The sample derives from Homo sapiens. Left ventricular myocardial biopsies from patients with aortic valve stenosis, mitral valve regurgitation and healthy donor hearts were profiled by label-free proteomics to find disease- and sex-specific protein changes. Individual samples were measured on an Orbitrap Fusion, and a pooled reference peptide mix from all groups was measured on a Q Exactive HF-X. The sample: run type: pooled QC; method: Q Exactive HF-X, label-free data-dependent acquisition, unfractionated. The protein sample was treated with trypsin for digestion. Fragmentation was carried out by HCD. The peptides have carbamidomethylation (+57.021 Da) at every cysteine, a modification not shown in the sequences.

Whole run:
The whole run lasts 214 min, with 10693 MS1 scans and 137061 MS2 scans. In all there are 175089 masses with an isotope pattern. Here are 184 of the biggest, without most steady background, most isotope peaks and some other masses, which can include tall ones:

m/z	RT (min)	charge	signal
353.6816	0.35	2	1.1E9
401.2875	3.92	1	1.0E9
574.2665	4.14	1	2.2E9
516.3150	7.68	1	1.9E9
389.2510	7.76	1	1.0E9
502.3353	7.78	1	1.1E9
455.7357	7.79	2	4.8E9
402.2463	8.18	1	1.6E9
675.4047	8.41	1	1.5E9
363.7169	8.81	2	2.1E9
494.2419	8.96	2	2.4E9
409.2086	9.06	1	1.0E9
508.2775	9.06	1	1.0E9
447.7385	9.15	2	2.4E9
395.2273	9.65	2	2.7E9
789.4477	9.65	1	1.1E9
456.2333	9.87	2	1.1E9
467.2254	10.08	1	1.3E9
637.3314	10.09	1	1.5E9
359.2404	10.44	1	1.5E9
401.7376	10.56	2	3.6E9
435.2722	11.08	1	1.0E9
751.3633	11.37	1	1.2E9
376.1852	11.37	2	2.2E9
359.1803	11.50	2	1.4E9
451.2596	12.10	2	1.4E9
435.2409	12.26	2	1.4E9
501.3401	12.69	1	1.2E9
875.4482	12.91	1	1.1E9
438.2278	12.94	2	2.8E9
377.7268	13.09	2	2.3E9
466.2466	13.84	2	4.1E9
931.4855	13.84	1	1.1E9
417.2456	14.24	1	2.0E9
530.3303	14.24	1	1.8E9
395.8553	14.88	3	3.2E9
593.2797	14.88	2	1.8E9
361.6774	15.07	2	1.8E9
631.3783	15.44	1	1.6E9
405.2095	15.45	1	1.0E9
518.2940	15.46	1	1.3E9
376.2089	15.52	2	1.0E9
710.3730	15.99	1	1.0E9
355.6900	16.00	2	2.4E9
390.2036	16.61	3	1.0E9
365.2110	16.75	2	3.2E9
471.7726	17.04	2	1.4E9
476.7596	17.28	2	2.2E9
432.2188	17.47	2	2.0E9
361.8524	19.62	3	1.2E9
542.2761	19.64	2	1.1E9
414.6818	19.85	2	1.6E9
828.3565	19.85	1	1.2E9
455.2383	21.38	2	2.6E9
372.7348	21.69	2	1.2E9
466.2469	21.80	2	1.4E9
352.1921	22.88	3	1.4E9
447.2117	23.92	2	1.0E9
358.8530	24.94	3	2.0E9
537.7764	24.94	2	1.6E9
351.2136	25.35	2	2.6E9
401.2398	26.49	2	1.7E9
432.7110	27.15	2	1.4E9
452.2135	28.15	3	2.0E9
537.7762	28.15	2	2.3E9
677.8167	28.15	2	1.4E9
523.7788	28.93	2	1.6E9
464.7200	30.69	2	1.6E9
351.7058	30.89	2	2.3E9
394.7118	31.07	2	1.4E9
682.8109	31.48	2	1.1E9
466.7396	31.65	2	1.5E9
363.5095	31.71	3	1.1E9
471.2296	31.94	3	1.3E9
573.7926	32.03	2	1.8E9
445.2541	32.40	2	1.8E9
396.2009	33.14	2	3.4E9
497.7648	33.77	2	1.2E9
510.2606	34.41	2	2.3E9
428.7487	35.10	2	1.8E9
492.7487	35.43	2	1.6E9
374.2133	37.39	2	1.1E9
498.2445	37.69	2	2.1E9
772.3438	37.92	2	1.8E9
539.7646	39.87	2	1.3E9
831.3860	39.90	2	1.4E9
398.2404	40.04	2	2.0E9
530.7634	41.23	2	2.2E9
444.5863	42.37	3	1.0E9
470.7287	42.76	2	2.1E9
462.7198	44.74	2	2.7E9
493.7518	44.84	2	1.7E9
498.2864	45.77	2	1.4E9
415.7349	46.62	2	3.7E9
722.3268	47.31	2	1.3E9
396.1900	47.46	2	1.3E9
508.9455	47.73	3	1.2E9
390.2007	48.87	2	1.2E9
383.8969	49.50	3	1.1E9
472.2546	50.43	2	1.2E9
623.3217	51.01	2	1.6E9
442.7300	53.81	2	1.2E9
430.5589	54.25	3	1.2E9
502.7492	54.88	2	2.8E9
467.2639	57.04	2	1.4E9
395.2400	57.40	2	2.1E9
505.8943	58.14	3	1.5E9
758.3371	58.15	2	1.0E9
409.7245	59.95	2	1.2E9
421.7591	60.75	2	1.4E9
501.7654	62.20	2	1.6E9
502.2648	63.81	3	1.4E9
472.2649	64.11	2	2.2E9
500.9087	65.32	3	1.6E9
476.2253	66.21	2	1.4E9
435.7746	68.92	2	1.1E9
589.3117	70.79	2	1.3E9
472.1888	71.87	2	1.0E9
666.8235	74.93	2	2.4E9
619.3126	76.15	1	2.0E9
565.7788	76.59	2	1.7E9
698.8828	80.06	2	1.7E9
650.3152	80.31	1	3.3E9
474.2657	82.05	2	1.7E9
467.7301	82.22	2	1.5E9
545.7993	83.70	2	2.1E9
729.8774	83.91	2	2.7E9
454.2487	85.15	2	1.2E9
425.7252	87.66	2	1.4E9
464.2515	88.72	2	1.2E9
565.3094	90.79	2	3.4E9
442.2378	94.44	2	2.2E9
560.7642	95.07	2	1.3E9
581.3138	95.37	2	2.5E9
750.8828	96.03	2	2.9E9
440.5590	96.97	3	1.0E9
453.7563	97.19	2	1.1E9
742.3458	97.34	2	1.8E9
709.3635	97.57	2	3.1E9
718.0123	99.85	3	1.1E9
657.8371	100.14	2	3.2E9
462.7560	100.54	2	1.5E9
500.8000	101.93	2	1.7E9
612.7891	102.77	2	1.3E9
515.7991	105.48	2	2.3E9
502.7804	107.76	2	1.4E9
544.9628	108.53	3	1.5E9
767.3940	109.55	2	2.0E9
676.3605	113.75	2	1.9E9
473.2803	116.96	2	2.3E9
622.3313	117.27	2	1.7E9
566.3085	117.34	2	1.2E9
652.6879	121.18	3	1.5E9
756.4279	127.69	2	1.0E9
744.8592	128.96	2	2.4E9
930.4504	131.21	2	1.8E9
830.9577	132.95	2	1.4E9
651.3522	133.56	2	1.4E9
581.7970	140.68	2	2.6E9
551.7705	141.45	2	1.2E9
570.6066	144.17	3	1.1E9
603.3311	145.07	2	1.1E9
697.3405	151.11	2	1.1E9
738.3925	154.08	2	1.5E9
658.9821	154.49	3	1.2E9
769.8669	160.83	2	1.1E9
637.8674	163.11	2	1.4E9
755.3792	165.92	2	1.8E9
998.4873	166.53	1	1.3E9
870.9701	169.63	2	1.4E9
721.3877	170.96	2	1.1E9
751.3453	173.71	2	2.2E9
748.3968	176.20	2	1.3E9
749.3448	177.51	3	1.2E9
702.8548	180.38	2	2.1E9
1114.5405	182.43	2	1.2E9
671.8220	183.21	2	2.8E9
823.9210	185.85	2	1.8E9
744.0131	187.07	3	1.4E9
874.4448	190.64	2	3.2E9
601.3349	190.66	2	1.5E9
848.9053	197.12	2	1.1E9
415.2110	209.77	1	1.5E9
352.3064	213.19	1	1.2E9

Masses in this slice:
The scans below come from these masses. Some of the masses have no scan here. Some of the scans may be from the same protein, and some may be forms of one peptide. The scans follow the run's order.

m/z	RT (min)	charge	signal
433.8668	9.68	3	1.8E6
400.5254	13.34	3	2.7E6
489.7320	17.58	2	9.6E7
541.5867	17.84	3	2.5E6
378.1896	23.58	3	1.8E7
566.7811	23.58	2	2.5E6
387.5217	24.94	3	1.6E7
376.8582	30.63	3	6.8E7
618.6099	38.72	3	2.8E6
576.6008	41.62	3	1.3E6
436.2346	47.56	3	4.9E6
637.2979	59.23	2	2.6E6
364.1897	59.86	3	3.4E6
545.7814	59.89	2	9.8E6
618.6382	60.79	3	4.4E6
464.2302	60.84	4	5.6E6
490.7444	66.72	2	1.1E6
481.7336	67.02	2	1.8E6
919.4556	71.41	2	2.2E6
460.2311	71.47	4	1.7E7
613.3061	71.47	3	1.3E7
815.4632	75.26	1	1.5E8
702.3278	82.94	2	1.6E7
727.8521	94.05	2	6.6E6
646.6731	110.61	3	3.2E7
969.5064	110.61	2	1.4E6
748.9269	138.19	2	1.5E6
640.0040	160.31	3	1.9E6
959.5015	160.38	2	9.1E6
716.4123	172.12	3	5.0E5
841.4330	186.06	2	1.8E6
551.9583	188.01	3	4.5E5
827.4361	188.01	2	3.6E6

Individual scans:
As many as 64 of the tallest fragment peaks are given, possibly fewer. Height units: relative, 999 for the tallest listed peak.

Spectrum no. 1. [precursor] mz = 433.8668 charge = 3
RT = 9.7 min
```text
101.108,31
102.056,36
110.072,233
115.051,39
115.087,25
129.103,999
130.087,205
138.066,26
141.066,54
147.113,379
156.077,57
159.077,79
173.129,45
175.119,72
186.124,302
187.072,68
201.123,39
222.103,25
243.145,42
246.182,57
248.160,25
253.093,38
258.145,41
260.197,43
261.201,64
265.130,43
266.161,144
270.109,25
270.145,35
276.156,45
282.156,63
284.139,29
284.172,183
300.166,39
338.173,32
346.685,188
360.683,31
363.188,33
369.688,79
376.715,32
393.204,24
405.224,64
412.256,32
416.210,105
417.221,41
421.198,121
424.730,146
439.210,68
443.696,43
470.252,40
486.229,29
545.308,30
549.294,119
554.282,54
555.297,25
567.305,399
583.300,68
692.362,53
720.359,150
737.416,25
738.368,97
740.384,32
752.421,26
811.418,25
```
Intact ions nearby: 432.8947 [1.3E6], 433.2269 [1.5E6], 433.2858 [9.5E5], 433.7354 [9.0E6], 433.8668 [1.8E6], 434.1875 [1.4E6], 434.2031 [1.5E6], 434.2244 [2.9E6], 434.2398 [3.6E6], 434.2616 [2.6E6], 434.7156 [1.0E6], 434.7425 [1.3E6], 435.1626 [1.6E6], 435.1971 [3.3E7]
Proposed sequence: GEAACASVHGANR [0.85]
Protein: Succinate dehydrogenase [ubiquinone] flavoprotein subunit, mitochondrial (SDHA, P31040)
Labelled peaks: 175.119 (y1), 417.221 (y4), 554.282 (y5), 740.384 (y7), 811.418 (y8), 486.229 (y9++), 187.072 (b2), 159.077 (a2), 102.056 (imm. E), 110.072 (imm. H)

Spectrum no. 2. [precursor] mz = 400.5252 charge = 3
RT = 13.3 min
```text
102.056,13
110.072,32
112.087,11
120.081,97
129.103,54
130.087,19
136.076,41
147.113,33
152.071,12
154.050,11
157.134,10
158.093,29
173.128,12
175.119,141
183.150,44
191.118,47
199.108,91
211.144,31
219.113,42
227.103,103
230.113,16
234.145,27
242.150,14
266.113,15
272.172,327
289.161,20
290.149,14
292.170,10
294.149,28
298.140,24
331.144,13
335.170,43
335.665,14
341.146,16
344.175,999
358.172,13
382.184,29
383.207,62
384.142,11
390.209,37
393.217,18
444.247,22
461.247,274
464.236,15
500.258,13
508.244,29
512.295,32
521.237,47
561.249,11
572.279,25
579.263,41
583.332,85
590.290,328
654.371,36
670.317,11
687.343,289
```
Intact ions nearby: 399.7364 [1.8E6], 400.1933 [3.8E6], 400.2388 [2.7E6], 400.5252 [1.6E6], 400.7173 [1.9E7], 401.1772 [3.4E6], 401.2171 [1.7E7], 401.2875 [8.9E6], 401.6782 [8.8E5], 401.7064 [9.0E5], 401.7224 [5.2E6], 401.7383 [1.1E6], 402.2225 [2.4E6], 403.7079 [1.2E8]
Proposed sequence: KGDGYVDTESK via the M+1 peak [0.90]
Protein: Selenoprotein W (SELENOW, P63302)
Labelled peaks: 147.113 (y1), 234.145 (y2), 464.236 (y4), 579.263 (y5), 358.172 (b4), 521.237 (b5), 129.103 (y1-H2O), 130.087 (y1-NH3), 561.249 (y5-H2O), 341.146 (b4-NH3), 102.056 (imm. E), 136.076 (imm. Y)

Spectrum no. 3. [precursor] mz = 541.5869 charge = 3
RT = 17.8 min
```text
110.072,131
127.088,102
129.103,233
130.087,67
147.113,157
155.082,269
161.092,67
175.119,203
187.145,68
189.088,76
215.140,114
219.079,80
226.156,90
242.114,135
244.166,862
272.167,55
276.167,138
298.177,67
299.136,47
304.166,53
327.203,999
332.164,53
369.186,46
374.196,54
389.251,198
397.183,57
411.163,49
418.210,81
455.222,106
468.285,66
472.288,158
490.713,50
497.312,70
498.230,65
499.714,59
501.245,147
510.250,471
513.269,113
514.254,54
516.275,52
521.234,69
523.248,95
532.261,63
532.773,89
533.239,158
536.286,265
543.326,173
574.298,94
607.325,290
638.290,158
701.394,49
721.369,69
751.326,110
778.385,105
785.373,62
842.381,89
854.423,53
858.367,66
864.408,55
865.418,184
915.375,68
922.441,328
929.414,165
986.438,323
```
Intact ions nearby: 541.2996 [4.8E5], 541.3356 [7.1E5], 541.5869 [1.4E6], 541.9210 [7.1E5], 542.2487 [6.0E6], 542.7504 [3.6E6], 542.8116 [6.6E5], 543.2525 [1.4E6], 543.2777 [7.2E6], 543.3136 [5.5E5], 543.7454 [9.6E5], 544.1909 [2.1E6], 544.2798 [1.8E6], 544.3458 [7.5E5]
Proposed sequence: TSAHTSTGDGTAM[+15.9949]ITR [0.99]
Protein: Succinate dehydrogenase [ubiquinone] flavoprotein subunit, mitochondrial (SDHA, P31040)
Labelled peaks: 175.119 (y1), 276.167 (y2), 389.251 (y3), 536.286 (y4), 607.325 (y5), 304.166 (y5++), 189.088 (b2), 397.183 (b4), 498.230 (b5), 858.367 (b9), 915.375 (b10), 472.288 (y4-CH4SO), 543.326 (y5-CH4SO), 272.167 (y5-CH4SO++), 701.394 (y7-CH4SO), 374.196 (y7-H2O++), 242.114 (b3-H2O), 499.714 (b11-H2O++), 161.092 (a2), 369.186 (a4), 332.164 (internal-AM[+15.9949]I), 110.072 (imm. H)

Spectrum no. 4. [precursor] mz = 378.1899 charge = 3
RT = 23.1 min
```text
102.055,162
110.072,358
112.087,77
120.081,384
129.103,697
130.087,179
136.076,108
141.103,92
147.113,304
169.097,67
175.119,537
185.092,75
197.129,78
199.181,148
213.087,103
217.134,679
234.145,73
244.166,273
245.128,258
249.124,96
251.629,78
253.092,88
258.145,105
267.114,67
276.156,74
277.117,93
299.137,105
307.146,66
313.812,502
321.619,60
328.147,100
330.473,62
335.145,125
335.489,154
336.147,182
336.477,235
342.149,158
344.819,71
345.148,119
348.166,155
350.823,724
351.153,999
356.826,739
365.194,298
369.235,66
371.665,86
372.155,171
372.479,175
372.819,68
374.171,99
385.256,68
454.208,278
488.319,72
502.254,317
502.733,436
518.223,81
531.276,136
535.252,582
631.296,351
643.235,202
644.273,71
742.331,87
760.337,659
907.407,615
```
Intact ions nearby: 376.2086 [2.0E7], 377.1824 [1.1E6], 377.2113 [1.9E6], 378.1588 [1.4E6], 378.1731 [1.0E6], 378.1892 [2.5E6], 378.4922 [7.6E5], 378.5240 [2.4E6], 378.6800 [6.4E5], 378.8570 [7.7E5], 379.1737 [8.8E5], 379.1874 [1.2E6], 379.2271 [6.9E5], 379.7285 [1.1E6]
Proposed sequence: KPFEEHW[+3.9949]R [0.90]
Protein: Succinate dehydrogenase [ubiquinone] flavoprotein subunit, mitochondrial (SDHA, P31040)
Labelled peaks: 175.119 (y1), 365.194 (y2), 502.254 (y3), 251.629 (y3++), 631.296 (y4), 760.337 (y5), 907.407 (y6), 454.208 (y6++), 502.733 (y7++), 335.489 (y7+++), 348.166 (y2-NH3), 307.146 (y4-H2O++), 742.331 (y5-H2O), 371.665 (y5-H2O++), 372.155 (y5-NH3++), 374.171 (internal-PFE), 102.055 (imm. E), 110.072 (imm. H), 112.087 (imm. R-NH3), 120.081 (imm. F)

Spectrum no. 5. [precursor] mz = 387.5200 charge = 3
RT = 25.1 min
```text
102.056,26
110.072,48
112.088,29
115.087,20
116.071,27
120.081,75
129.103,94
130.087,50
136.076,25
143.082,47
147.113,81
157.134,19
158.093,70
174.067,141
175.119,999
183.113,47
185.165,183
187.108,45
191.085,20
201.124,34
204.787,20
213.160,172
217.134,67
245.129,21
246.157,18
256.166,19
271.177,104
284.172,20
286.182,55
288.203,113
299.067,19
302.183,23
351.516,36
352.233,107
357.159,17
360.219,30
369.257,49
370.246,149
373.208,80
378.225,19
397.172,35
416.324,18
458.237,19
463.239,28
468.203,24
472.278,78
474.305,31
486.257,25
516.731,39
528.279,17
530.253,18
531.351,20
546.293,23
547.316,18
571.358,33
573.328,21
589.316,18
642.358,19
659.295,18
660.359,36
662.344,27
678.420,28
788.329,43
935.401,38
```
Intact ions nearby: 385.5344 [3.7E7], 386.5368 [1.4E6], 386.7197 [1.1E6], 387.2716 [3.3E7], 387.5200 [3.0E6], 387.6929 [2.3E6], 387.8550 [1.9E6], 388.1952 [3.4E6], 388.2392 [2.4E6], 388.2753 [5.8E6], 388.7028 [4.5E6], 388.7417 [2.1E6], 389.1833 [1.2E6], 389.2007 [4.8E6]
Relative to scan 4, the neutral mass is about 27.99 Da heavier. Shared peaks include that scan's y1. Moved by the same mass, divided by the ion's charge: scan 4's y3 to 530.253, y4 to 659.295, y5 to 788.329, y6 to 935.401, y6++ to 468.203.
Proposed sequence: KPFEEHW[+31.9898]R [0.85]
Protein: Succinate dehydrogenase [ubiquinone] flavoprotein subunit, mitochondrial (SDHA, P31040)
Labelled peaks: 175.119 (y1), 530.253 (y3), 659.295 (y4), 788.329 (y5), 935.401 (y6), 468.203 (y6++), 516.731 (y7++), 158.093 (y1-NH3), 102.056 (imm. E), 110.072 (imm. H), 112.088 (imm. R-NH3), 120.081 (imm. F)

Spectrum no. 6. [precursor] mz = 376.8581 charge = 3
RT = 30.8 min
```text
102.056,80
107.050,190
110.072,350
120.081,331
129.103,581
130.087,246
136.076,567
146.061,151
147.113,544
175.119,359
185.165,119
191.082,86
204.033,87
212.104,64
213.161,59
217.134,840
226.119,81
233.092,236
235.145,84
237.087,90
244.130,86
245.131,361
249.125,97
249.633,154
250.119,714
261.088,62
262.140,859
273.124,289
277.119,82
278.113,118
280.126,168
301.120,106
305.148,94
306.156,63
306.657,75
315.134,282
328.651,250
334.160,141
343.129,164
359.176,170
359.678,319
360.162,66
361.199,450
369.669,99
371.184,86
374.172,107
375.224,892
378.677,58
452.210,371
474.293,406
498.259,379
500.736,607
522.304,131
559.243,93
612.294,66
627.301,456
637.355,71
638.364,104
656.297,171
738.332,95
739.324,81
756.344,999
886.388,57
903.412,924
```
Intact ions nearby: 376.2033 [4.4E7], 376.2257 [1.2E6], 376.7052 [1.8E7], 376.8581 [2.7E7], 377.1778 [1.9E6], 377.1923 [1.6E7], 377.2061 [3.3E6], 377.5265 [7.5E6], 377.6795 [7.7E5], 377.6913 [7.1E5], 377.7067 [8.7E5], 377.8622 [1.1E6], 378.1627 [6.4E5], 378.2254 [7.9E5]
Relative to scan 4, this peptide measures about 4.00 Da lighter. Shared peaks include scan 4's y1. Moved by the same mass, divided by the ion's charge: scan 4's y2 to 361.199, y3 to 498.259, y3++ to 249.633, y4 to 627.301, y5 to 756.344.
Proposed sequence: KPFEEHWR [0.99]
Protein: Succinate dehydrogenase [ubiquinone] flavoprotein subunit, mitochondrial (SDHA, P31040)
Labelled peaks: 175.119 (y1), 361.199 (y2), 498.259 (y3), 249.633 (y3++), 627.301 (y4), 756.344 (y5), 378.677 (y5++), 903.412 (y6), 452.210 (y6++), 500.736 (y7++), 334.160 (y7+++), 305.148 (y4-H2O++), 738.332 (y5-H2O), 739.324 (y5-NH3), 369.669 (y5-H2O++), 886.388 (y6-NH3), 371.184 (parent-NH3+++), 374.172 (internal-PFE), 102.056 (imm. E), 110.072 (imm. H), 120.081 (imm. F)

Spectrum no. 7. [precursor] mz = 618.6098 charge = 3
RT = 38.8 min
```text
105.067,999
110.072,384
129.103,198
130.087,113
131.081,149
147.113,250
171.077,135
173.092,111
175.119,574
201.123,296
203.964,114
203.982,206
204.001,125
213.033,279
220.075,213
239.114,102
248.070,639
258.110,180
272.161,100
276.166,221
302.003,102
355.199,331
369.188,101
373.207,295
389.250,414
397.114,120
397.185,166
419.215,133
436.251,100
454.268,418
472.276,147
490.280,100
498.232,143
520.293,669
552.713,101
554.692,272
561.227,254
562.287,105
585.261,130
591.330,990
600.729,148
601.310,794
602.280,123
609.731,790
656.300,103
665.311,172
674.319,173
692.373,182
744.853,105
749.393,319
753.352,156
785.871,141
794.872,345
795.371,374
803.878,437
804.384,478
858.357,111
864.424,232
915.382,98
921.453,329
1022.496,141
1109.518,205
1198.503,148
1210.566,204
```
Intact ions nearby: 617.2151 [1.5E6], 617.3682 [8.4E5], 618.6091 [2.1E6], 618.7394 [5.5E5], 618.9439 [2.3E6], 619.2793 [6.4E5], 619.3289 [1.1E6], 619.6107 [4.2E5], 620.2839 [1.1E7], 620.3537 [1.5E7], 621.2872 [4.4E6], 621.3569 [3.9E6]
Relative to scan 3, the neutral mass is about 231.07 Da heavier. The peaks in common include that scan's y1, y2 and y3.
Proposed sequence: SCTSAHTSTGDGTAMITR [0.99]
Protein: Succinate dehydrogenase [ubiquinone] flavoprotein subunit, mitochondrial (SDHA, P31040)
Labelled peaks: 175.119 (y1), 276.166 (y2), 389.250 (y3), 520.293 (y4), 591.330 (y5), 692.373 (y6), 749.393 (y7), 864.424 (y8), 921.453 (y9), 1022.496 (y10), 1109.518 (y11), 1210.566 (y12), 674.319 (y13++), 753.352 (y15++), 803.878 (y16++), 248.070 (b2), 665.311 (y13-H2O++), 744.853 (y15-NH3++), 794.872 (y16-H2O++), 795.371 (y16-NH3++), 220.075 (a2), 173.092 (internal-TA), 239.114 (internal-HT), 397.185 (internal-TSAH), 110.072 (imm. H), 804.384 (y16++ 13C)

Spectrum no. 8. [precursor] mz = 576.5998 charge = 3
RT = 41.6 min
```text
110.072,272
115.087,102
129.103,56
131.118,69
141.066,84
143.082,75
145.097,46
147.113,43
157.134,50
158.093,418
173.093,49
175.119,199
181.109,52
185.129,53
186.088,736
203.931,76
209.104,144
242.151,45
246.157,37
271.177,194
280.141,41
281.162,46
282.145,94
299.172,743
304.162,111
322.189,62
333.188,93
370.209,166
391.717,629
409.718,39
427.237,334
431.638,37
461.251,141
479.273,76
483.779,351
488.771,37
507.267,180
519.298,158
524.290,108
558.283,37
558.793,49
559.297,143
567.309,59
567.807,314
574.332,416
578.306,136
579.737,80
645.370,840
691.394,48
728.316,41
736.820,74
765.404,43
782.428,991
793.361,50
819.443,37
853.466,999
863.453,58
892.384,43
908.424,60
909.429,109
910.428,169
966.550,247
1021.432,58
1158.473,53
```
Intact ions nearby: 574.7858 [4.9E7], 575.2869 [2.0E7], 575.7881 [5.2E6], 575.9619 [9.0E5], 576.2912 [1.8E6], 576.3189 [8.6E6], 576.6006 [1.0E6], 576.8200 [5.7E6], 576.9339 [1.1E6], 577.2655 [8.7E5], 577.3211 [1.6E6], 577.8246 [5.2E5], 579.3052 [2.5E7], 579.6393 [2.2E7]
Proposed sequence: AALNTVHEAN[+0.9840]GTEDER [0.30]
Protein: Isoform 2 of LIM and senescent cell antigen-like-containing domain protein 3 (LIMS3, P0CW19-2) (or a close relative), if the peptide is right
Labelled peaks: 175.119 (y1), 304.162 (y2), 1158.473 (y10), 579.737 (y10++), 736.820 (y13++), 793.361 (y14++), 143.082 (b2), 370.209 (b4), 158.093 (y1-NH3), 115.087 (a2), 110.072 (imm. H)

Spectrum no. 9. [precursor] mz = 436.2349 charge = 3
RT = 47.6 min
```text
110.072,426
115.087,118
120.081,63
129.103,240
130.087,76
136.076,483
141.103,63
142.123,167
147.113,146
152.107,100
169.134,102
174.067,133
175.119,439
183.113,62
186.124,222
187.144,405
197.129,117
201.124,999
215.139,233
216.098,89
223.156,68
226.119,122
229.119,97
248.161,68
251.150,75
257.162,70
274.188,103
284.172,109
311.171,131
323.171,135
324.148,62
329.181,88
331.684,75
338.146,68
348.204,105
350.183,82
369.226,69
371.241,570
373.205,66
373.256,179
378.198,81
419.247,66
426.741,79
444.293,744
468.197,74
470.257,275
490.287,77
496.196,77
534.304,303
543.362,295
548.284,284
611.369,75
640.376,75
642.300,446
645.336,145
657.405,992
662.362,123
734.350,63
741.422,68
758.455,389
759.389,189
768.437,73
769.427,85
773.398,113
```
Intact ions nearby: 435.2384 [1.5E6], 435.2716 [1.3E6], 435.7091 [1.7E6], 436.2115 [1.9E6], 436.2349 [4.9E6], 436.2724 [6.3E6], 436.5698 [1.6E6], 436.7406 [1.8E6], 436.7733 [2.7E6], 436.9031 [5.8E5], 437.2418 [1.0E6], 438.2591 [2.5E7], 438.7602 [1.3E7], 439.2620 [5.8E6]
Proposed sequence: PIHAEPQYPVR [0.99]
Protein: Cadherin-2 (CDH2, P19022)
Labelled peaks: 175.119 (y1), 274.188 (y2), 371.241 (y3), 186.124 (y3++), 534.304 (y4), 662.362 (y5), 331.684 (y5++), 348.204 (b3), 548.284 (b5), 645.336 (b6), 323.171 (b6++), 773.398 (b7), 257.162 (y2-NH3), 378.198 (b7-H2O++), 338.146 (internal-HAE), 110.072 (imm. H), 136.076 (imm. Y)

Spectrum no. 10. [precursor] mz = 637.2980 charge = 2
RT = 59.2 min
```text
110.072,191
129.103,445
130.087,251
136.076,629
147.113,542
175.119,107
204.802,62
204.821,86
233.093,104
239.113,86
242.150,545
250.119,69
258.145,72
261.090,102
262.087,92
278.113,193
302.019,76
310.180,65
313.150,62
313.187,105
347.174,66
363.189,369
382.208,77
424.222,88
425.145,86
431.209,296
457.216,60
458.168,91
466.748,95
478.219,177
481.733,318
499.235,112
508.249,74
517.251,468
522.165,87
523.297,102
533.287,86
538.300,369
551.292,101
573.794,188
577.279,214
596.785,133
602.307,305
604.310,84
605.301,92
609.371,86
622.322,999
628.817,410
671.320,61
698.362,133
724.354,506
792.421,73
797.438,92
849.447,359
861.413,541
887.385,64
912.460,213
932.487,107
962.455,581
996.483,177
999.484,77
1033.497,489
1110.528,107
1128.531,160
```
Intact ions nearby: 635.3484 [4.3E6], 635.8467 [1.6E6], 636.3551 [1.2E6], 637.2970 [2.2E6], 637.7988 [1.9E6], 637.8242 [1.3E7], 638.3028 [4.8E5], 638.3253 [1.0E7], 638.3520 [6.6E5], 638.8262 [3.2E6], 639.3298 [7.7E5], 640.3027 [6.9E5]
Proposed sequence: YNM[+15.9949]GGIPTNYK [0.99]
Protein: Succinate dehydrogenase [ubiquinone] flavoprotein subunit, mitochondrial (SDHA, P31040)
Labelled peaks: 147.113 (y1), 310.180 (y2), 424.222 (y3), 622.322 (y5), 792.421 (y7), 849.447 (y8), 996.483 (y9), 1110.528 (y10), 278.113 (b2), 425.145 (b3), 129.103 (y1-H2O), 130.087 (y1-NH3), 508.249 (y4-NH3), 604.310 (y5-H2O), 605.301 (y5-NH3), 932.487 (y9-CH4SO), 261.090 (b2-NH3), 522.165 (b5-NH3), 250.119 (a2), 262.087 (internal-M[+15.9949]GG), 313.150 (internal-PTN), 136.076 (imm. Y)

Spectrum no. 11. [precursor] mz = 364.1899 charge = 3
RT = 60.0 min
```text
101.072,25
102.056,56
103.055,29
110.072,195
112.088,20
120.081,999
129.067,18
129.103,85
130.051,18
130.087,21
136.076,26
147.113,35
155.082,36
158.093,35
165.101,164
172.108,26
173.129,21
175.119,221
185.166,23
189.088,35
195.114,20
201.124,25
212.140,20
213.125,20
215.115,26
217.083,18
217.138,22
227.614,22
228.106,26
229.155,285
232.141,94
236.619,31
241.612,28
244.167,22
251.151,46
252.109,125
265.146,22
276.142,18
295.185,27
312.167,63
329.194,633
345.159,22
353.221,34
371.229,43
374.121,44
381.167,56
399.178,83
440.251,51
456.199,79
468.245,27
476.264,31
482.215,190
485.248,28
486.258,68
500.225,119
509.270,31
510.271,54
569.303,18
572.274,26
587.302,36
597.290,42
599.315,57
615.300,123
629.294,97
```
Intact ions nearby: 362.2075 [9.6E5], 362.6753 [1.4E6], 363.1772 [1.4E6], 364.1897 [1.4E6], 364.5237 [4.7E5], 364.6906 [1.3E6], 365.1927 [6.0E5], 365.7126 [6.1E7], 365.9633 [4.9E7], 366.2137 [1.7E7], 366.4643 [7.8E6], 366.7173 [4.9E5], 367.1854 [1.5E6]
Proposed sequence: KLEDEFPGR [0.99]
Protein: Selenoprotein W (SELENOW, P63302)
Labelled peaks: 175.119 (y1), 232.141 (y2), 329.194 (y3), 165.101 (y3++), 476.264 (y4), 371.229 (b3), 486.258 (b4), 615.300 (b5), 158.093 (y1-NH3), 215.115 (y2-NH3), 312.167 (y3-NH3), 353.221 (b3-H2O), 468.245 (b4-H2O), 597.290 (b5-H2O), 587.302 (a5), 155.082 (internal-PG), 374.121 (internal-EDE), 102.056 (imm. E), 112.088 (imm. R-NH3), 120.081 (imm. F)

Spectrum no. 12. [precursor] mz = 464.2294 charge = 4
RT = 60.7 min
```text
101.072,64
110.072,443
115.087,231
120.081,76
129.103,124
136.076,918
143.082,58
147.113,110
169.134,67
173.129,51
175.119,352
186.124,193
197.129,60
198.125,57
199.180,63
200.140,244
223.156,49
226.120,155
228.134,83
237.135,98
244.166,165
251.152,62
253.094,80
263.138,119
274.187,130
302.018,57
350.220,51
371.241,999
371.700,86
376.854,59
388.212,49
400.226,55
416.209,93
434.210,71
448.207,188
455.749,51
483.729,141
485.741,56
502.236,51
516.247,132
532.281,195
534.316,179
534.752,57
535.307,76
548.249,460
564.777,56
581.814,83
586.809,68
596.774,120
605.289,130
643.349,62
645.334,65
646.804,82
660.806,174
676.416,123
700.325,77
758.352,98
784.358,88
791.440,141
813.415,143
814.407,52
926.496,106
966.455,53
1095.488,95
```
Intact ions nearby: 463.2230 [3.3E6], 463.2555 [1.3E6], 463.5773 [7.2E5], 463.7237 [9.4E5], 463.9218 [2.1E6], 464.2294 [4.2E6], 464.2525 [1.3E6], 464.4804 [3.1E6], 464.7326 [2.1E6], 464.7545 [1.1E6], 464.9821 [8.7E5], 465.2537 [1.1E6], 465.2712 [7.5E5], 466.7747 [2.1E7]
Compared with scan 9, the neutral mass is about 547.21 Da heavier. Recurring here: that scan's y1, y2, y3 and y3++. Moved by the same mass, divided by the ion's charge: that scan's b5 to 1095.488 (b9 here), b6++ to 596.774 (b10++ here).
Proposed sequence: M[+15.9949]DERPIHAEPQYPVR [0.99]
Protein: Cadherin-2 (CDH2, P19022)
Labelled peaks: 175.119 (y1), 274.187 (y2), 371.241 (y3), 186.124 (y3++), 758.352 (b6), 448.207 (b7++), 966.455 (b8), 483.729 (b8++), 1095.488 (b9), 548.249 (b9++), 596.774 (b10++), 660.806 (b11++), 645.334 (y5-NH3), 371.700 (y6-NH3++), 169.134 (internal-PV-CO), 197.129 (internal-PV), 198.125 (internal-PQ-CO), 223.156 (internal-IH-CO), 226.120 (internal-PQ), 251.152 (internal-IH), 101.072 (imm. Q), 110.072 (imm. H), 136.076 (imm. Y)

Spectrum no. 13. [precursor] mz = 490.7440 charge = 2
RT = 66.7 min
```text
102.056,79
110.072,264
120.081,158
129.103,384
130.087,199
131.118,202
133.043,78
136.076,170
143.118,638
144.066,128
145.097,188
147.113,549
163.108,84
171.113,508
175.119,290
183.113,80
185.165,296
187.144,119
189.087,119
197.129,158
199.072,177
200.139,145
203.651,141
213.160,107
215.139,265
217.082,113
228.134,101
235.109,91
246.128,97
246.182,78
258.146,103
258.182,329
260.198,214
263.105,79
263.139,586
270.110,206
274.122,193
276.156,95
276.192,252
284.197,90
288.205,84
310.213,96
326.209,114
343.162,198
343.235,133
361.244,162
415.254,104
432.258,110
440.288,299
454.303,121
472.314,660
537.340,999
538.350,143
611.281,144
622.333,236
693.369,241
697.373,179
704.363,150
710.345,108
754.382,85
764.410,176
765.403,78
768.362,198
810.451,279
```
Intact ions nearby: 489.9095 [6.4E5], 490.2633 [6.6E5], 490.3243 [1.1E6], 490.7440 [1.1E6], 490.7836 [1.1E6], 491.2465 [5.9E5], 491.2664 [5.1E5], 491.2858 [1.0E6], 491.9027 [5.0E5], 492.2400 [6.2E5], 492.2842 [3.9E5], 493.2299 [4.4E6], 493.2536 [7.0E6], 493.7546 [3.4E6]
Proposed sequence: DTAAW[+3.9949]TVGR [0.40]
Protein: Importin subunit beta-1 (KPNB1, Q14974), if the peptide is right
Labelled peaks: 175.119 (y1), 432.258 (y4), 622.333 (y5), 693.369 (y6), 764.410 (y7), 217.082 (b2), 199.072 (b2-H2O), 270.110 (b3-H2O), 189.087 (a2)

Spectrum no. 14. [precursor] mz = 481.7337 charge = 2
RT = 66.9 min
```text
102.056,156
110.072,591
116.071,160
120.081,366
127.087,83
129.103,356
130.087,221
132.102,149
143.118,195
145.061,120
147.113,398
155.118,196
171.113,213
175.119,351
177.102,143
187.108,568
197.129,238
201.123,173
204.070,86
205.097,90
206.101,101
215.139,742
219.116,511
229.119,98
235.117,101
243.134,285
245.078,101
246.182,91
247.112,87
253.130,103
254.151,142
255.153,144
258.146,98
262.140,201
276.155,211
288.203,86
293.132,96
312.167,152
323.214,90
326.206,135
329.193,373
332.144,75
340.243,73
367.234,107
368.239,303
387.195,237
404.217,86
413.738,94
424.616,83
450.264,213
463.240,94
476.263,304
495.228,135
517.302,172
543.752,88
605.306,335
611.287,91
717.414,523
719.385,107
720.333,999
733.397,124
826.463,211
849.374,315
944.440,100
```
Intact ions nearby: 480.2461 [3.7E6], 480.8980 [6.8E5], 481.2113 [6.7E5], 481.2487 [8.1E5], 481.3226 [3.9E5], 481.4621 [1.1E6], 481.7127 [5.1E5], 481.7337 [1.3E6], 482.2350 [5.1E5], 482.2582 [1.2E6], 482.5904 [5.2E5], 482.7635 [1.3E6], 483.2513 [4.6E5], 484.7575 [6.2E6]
Compared with scan 11, the neutral mass is about 128.10 Da lighter. Recurring here: scan 11's y1, y3 and y4. Moved by the same mass: scan 11's b3 to 243.134 (b2 here).
Proposed sequence: LEDEFPGR [0.99]
Protein: Selenoprotein W (SELENOW, P63302)
Labelled peaks: 175.119 (y1), 329.193 (y3), 476.263 (y4), 605.306 (y5), 720.333 (y6), 849.374 (y7), 243.134 (b2), 312.167 (y3-NH3), 215.139 (a2), 102.056 (imm. E), 120.081 (imm. F)

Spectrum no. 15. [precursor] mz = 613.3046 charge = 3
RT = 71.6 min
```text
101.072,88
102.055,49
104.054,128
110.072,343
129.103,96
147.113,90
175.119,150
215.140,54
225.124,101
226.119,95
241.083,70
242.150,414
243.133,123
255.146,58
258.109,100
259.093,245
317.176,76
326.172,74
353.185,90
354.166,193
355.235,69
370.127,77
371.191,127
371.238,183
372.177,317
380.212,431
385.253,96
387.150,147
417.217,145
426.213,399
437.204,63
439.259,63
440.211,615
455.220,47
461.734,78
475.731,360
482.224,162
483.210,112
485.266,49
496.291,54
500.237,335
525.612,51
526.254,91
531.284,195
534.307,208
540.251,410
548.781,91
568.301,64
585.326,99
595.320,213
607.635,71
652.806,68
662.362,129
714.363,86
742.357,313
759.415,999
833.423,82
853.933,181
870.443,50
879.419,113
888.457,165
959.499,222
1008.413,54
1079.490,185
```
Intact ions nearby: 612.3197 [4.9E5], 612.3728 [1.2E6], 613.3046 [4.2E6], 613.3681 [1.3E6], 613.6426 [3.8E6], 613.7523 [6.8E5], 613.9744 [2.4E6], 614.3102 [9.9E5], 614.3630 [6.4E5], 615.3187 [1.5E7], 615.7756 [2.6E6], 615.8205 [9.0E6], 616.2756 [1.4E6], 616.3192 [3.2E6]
Relative to scan 12, the neutral mass is about 16.00 Da lighter. Shared peaks include that scan's y1 and y3. Moved by the same mass, divided by the ion's charge: scan 12's b6 to 742.357, b7++ to 440.211, b8++ to 475.731, b9 to 1079.490, b9++ to 540.251.
Proposed sequence: MDERPIHAEPQYPVR [0.99]
Protein: Cadherin-2 (CDH2, P19022)
Labelled peaks: 175.119 (y1), 371.238 (y3), 534.307 (y4), 662.362 (y5), 759.415 (y6), 380.212 (y6++), 888.457 (y7), 959.499 (y8), 548.781 (y9++), 531.284 (y13+++), 853.933 (y14++), 742.357 (b6), 879.419 (b7), 440.211 (b7++), 475.731 (b8++), 1079.490 (b9), 540.251 (b9++), 652.806 (b11++), 870.443 (y7-H2O), 714.363 (a6), 607.635 (parent-NH3+++), 226.119 (internal-PQ), 496.291 (internal-ERPI), 101.072 (imm. Q), 102.055 (imm. E), 104.054 (imm. M), 110.072 (imm. H)

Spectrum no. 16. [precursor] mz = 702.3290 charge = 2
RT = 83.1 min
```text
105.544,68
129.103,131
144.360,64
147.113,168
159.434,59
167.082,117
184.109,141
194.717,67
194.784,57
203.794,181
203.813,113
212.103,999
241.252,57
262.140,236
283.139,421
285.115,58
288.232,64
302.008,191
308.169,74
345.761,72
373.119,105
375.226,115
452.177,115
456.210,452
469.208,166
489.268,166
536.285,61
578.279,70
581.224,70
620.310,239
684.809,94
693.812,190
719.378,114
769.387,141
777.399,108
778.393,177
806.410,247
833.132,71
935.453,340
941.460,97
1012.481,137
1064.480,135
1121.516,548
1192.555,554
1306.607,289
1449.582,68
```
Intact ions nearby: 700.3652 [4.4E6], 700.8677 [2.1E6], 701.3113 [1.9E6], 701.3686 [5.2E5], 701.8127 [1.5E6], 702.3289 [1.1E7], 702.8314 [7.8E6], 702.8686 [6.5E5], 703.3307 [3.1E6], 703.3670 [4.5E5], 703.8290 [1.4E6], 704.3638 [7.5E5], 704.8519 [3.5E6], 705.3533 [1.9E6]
Proposed sequence: PNAGEESVMNLDK [0.99]
Protein: Succinate dehydrogenase [ubiquinone] flavoprotein subunit, mitochondrial (SDHA, P31040)
Labelled peaks: 147.113 (y1), 262.140 (y2), 375.226 (y3), 489.268 (y4), 620.310 (y5), 719.378 (y6), 806.410 (y7), 935.453 (y8), 1121.516 (y10), 1192.555 (y11), 1306.607 (y12), 212.103 (b2), 283.139 (b3), 469.208 (b5), 129.103 (y1-H2O), 452.177 (b5-NH3), 581.224 (b6-NH3), 184.109 (a2), 693.812 (parent-NH3++)

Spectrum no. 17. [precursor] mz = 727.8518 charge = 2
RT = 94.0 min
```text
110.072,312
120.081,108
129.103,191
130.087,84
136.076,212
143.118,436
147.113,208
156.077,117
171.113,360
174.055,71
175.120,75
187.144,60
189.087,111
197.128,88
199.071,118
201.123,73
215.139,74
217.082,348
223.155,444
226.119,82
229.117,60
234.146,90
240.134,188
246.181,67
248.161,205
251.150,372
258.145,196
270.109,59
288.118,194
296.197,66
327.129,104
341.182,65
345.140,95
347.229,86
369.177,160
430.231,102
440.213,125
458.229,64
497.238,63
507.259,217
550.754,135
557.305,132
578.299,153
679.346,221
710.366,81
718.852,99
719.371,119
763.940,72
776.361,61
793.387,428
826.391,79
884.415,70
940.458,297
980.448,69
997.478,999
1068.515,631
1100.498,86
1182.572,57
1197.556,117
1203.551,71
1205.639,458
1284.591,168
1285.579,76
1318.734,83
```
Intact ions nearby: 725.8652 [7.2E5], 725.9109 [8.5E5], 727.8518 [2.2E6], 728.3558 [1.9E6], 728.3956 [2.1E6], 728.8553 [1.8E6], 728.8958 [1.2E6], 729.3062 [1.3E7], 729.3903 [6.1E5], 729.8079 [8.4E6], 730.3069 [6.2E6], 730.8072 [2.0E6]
Proposed sequence: GLSEAGFNTACVTK [0.99]
Protein: Succinate dehydrogenase [ubiquinone] flavoprotein subunit, mitochondrial (SDHA, P31040)
Labelled peaks: 147.113 (y1), 248.161 (y2), 347.229 (y3), 507.259 (y4), 578.299 (y5), 679.346 (y6), 793.387 (y7), 940.458 (y8), 997.478 (y9), 1068.515 (y10), 1197.556 (y11), 1284.591 (y12), 171.113 (b2), 258.145 (b3), 458.229 (b5), 776.361 (b8), 129.103 (y1-H2O), 130.087 (y1-NH3), 980.448 (y9-NH3), 240.134 (b3-H2O), 369.177 (b4-H2O), 440.213 (b5-H2O), 497.238 (b6-H2O), 143.118 (a2), 430.231 (a5), 718.852 (parent-H2O++), 189.087 (internal-SE-CO), 199.071 (internal-SE-H2O), 201.123 (internal-LS), 217.082 (internal-SE), 270.109 (internal-SEA-H2O), 288.118 (internal-SEA), 345.140 (internal-SEAG), 120.081 (imm. F)

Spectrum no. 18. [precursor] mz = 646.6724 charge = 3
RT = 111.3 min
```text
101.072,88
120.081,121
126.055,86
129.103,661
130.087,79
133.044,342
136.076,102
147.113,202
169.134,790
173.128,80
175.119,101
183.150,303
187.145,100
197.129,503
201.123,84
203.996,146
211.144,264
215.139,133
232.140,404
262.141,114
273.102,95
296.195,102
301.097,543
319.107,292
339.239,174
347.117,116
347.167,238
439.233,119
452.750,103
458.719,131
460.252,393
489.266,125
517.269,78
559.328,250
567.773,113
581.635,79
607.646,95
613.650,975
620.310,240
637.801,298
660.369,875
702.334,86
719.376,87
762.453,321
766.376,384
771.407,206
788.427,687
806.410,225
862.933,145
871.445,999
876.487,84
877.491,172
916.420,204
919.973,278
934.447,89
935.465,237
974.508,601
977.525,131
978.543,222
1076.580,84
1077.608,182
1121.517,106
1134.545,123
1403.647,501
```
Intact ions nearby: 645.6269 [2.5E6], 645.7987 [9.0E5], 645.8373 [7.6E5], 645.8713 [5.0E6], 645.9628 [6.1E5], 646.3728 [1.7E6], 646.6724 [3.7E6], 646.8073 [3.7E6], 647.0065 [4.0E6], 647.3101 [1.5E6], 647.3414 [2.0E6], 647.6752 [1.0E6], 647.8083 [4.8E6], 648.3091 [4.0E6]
Compared with scan 16, this peptide measures about 534.35 Da heavier. The peaks in common include that scan's y1, y2, y4, y5, y6, y7 and y10.
Proposed sequence: VPPIKPNAGEESVMNLDK [0.99]
Protein: Succinate dehydrogenase [ubiquinone] flavoprotein subunit, mitochondrial (SDHA, P31040)
Labelled peaks: 147.113 (y1), 262.141 (y2), 489.266 (y4), 620.310 (y5), 719.376 (y6), 806.410 (y7), 1121.517 (y10), 1403.647 (y13), 702.334 (y13++), 766.376 (y14++), 871.445 (y16++), 919.973 (y17++), 613.650 (y17+++), 197.129 (b2), 129.103 (y1-H2O), 130.087 (y1-NH3), 862.933 (y16-NH3++), 169.134 (a2), 339.239 (internal-PIK)

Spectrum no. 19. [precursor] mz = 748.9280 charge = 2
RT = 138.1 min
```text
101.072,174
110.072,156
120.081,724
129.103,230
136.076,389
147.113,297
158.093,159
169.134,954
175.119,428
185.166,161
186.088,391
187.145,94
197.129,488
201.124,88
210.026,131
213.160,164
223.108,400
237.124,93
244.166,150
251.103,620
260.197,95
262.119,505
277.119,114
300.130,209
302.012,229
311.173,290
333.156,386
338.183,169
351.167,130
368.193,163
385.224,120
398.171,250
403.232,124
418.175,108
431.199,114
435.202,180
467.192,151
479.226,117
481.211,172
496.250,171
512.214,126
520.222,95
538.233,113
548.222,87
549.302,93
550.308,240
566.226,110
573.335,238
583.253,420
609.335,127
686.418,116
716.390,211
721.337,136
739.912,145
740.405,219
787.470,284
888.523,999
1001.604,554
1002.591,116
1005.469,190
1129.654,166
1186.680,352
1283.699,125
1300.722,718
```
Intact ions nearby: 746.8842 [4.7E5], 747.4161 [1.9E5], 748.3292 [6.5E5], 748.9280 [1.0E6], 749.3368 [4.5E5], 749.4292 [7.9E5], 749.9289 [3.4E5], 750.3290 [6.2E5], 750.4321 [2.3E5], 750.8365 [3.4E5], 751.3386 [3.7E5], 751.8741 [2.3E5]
Proposed sequence: PVNGQITTIAVLDR [0.99]
Protein: Cadherin-2 (CDH2, P19022)
Labelled peaks: 175.119 (y1), 403.232 (y3), 573.335 (y5), 686.418 (y6), 787.470 (y7), 888.523 (y8), 1001.604 (y9), 1129.654 (y10), 1186.680 (y11), 1300.722 (y12), 197.129 (b2), 311.173 (b3), 368.193 (b4), 496.250 (b5), 609.335 (b6), 158.093 (y1-NH3), 385.224 (y3-H2O), 1283.699 (y12-NH3), 351.167 (b4-NH3), 479.226 (b5-NH3), 169.134 (a2), 739.912 (parent-H2O++), 740.405 (parent-NH3++), 185.166 (internal-VL-CO), 186.088 (internal-GQ), 213.160 (internal-VL), 300.130 (internal-NGQ), 101.072 (imm. Q)

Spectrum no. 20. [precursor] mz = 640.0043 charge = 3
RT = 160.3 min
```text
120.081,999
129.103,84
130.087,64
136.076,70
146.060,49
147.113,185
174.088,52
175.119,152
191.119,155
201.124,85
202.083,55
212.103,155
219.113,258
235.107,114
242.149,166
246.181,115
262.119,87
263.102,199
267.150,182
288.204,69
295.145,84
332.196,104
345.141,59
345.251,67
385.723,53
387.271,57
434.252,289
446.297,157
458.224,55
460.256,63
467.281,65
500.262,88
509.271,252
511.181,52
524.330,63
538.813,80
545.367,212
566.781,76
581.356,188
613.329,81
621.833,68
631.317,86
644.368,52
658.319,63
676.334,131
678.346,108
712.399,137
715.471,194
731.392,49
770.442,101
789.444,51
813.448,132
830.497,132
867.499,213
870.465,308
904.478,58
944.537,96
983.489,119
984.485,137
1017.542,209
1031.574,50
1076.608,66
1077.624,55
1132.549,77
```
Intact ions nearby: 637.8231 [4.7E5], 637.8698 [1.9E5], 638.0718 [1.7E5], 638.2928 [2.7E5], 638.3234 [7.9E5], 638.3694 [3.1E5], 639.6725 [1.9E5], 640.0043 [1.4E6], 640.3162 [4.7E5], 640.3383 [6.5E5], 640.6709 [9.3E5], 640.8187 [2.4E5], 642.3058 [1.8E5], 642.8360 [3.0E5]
Proposed sequence: FAIQTDPNSNDGLVTVVK [0.99]
Protein: Cadherin-2 (CDH2, P19022)
Labelled peaks: 147.113 (y1), 246.181 (y2), 345.251 (y3), 446.297 (y4), 545.367 (y5), 715.471 (y7), 830.497 (y8), 944.537 (y9), 1031.574 (y10), 621.833 (y12++), 219.113 (b2), 332.196 (b3), 460.256 (b4), 676.334 (b6), 129.103 (y1-H2O), 130.087 (y1-NH3), 613.329 (y12-NH3++), 658.319 (b6-H2O), 191.119 (a2), 345.141 (internal-QTD), 458.224 (internal-IQTD), 120.081 (imm. F)

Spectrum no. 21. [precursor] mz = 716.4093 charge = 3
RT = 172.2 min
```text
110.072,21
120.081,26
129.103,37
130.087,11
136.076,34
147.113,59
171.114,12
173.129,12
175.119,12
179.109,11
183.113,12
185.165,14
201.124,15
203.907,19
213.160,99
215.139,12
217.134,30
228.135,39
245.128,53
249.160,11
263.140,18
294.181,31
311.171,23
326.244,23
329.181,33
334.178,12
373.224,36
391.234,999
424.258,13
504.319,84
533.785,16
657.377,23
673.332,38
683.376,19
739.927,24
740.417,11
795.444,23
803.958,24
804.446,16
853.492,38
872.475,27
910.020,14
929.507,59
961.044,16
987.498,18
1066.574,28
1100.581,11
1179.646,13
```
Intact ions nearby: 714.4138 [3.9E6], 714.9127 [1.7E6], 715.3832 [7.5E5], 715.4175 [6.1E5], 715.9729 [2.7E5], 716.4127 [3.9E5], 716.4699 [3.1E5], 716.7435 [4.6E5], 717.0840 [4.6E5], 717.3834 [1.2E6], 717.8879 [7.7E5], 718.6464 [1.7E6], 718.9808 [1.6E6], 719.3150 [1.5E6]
Proposed sequence: LNTLVQISVIHPVEQSLTR [0.99]
Protein: Inositol polyphosphate 4-phosphatase type II (INPP4B, O15327)
Labelled peaks: 175.119 (y1), 929.507 (y8), 1066.574 (y9), 533.785 (y9++), 1179.646 (y10), 683.376 (y12++), 739.927 (y13++), 803.958 (y14++), 853.492 (y15++), 910.020 (y16++), 228.135 (b2), 329.181 (b3), 795.444 (y14-NH3++), 311.171 (b3-H2O), 424.258 (b4-H2O), 110.072 (imm. H)
Probably mixed in: VAYLDPLELSEGK (2+), giving 147.113 (y1), 171.114 (b2), 334.178 (b3), 872.475 (y8), 987.498 (y9), 1100.581 (y10)

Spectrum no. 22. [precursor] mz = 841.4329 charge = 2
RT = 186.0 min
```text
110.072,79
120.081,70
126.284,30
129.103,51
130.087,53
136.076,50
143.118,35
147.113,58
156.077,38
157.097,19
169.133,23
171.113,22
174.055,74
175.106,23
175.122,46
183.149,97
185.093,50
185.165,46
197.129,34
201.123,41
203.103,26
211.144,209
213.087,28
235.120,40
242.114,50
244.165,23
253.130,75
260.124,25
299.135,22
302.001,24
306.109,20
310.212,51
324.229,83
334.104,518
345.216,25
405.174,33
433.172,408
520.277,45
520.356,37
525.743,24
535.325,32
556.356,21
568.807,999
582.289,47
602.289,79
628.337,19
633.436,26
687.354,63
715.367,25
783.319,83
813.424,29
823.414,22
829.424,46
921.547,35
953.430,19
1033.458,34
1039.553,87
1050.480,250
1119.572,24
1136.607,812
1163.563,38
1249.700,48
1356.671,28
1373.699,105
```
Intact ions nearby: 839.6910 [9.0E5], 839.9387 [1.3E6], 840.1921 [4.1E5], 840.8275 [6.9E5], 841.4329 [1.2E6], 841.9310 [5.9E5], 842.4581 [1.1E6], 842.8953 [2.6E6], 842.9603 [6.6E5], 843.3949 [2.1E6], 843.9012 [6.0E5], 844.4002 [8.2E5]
Proposed sequence: DW[+31.9898]VIPPINLPENSR [0.90]
Protein: Cadherin-2 (CDH2, P19022)
Labelled peaks: 175.122 (y1), 602.289 (y5), 715.367 (y6), 829.424 (y7), 1039.553 (y9), 520.277 (y9++), 1136.607 (y10), 568.807 (y10++), 1249.700 (y11), 334.104 (b2), 433.172 (b3), 1119.572 (y10-NH3), 306.109 (a2), 405.174 (a3), 183.149 (internal-IP-CO), 211.144 (internal-IP), 310.212 (internal-VIP), 535.325 (internal-PPINL)

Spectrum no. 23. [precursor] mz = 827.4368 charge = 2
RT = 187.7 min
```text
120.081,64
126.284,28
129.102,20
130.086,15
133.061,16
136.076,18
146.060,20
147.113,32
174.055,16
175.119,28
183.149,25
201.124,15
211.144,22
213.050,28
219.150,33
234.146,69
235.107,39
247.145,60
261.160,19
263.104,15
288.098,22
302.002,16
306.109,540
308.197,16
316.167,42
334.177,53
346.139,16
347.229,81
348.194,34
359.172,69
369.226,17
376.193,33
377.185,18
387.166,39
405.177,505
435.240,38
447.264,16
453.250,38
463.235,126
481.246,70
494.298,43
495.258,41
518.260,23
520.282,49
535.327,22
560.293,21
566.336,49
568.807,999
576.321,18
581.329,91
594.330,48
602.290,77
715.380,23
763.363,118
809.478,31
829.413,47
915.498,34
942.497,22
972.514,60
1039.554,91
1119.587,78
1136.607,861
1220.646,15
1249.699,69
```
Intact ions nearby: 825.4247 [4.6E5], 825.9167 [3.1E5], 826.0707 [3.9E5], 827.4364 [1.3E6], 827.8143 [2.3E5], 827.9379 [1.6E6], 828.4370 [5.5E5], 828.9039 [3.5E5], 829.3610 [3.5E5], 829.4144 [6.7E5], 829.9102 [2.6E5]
Against scan 22, the neutral mass is about 27.99 Da lighter. Recurring here: that scan's y5, y6, y7, y9, y9++, y10, y10++ and y11. Shifted by that mass: that scan's b2 to 306.109, b3 to 405.177.
Proposed sequence: DW[+3.9949]VIPPINLPENSR [0.90]
Protein: Cadherin-2 (CDH2, P19022)
Labelled peaks: 175.119 (y1), 376.193 (y3), 602.290 (y5), 715.380 (y6), 829.413 (y7), 942.497 (y8), 1039.554 (y9), 520.282 (y9++), 1136.607 (y10), 568.807 (y10++), 1249.699 (y11), 306.109 (b2), 405.177 (b3), 518.260 (b4), 359.172 (y3-NH3), 1119.587 (y10-NH3), 560.293 (y10-NH3++), 288.098 (b2-H2O), 387.166 (b3-H2O), 377.185 (a3), 183.149 (internal-IP-CO), 211.144 (internal-IP), 308.197 (internal-IPP), 535.327 (internal-PPINL)

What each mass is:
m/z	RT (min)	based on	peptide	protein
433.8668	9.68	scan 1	GEAACASVHGANR	SDHA
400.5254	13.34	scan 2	KGDGYVDTESK via the M+1 peak	SELENOW
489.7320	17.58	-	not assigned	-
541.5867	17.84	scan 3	TSAHTSTGDGTAM[+15.9949]ITR	SDHA
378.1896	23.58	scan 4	KPFEEHW[+3.9949]R	SDHA
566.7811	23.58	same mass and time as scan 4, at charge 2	KPFEEHW[+3.9949]R	SDHA
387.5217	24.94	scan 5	KPFEEHW[+31.9898]R	SDHA
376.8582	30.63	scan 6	KPFEEHWR	SDHA
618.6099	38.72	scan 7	SCTSAHTSTGDGTAMITR	SDHA
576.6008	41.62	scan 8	AALNTVHEAN[+0.9840]GTEDER (only a guess)	LIMS3 (or a close relative), if the peptide is right
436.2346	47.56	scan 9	PIHAEPQYPVR	CDH2
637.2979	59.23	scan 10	YNM[+15.9949]GGIPTNYK	SDHA
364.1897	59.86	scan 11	KLEDEFPGR	SELENOW
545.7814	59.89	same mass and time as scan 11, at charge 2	KLEDEFPGR	SELENOW
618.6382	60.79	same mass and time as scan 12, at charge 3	M[+15.9949]DERPIHAEPQYPVR	CDH2
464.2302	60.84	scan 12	M[+15.9949]DERPIHAEPQYPVR	CDH2
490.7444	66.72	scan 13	DTAAW[+3.9949]TVGR (only a guess)	KPNB1, if the peptide is right
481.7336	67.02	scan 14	LEDEFPGR	SELENOW
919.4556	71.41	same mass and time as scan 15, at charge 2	MDERPIHAEPQYPVR	CDH2
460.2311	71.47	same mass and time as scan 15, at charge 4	MDERPIHAEPQYPVR	CDH2
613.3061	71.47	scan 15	MDERPIHAEPQYPVR	CDH2
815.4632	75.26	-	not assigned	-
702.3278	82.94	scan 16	PNAGEESVMNLDK	SDHA
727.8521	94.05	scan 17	GLSEAGFNTACVTK	SDHA
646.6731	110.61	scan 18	VPPIKPNAGEESVMNLDK	SDHA
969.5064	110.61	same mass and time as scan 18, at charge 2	VPPIKPNAGEESVMNLDK	SDHA
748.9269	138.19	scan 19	PVNGQITTIAVLDR	CDH2
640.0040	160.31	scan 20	FAIQTDPNSNDGLVTVVK	CDH2
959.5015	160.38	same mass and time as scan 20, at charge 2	FAIQTDPNSNDGLVTVVK	CDH2
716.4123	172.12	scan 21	LNTLVQISVIHPVEQSLTR	INPP4B
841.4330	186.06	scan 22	DW[+31.9898]VIPPINLPENSR	CDH2
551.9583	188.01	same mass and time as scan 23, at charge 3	DW[+3.9949]VIPPINLPENSR	CDH2
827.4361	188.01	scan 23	DW[+3.9949]VIPPINLPENSR	CDH2

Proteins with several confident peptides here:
- Scans 1, 3, 4, 5, 6, 7, 10, 16, 17 and 18: 8 peptides of Succinate dehydrogenase [ubiquinone] flavoprotein subunit, mitochondrial (SDHA, P31040). These scans cover residues 79-92, 265-282, 408-418, 439-451, 481-498 and 616-623 of its 664 residues.
- Scans 2, 11 and 14: 3 peptides of Selenoprotein W (SELENOW, P63302). These scans cover residues 25-33 and 62-72 of its 87 residues.
- Scans 9, 12, 15, 19, 20, 22 and 23: 5 peptides of Cadherin-2 (CDH2, P19022). These scans cover residues 160-173, 431-448, 548-561 and 809-823 of its 906 residues.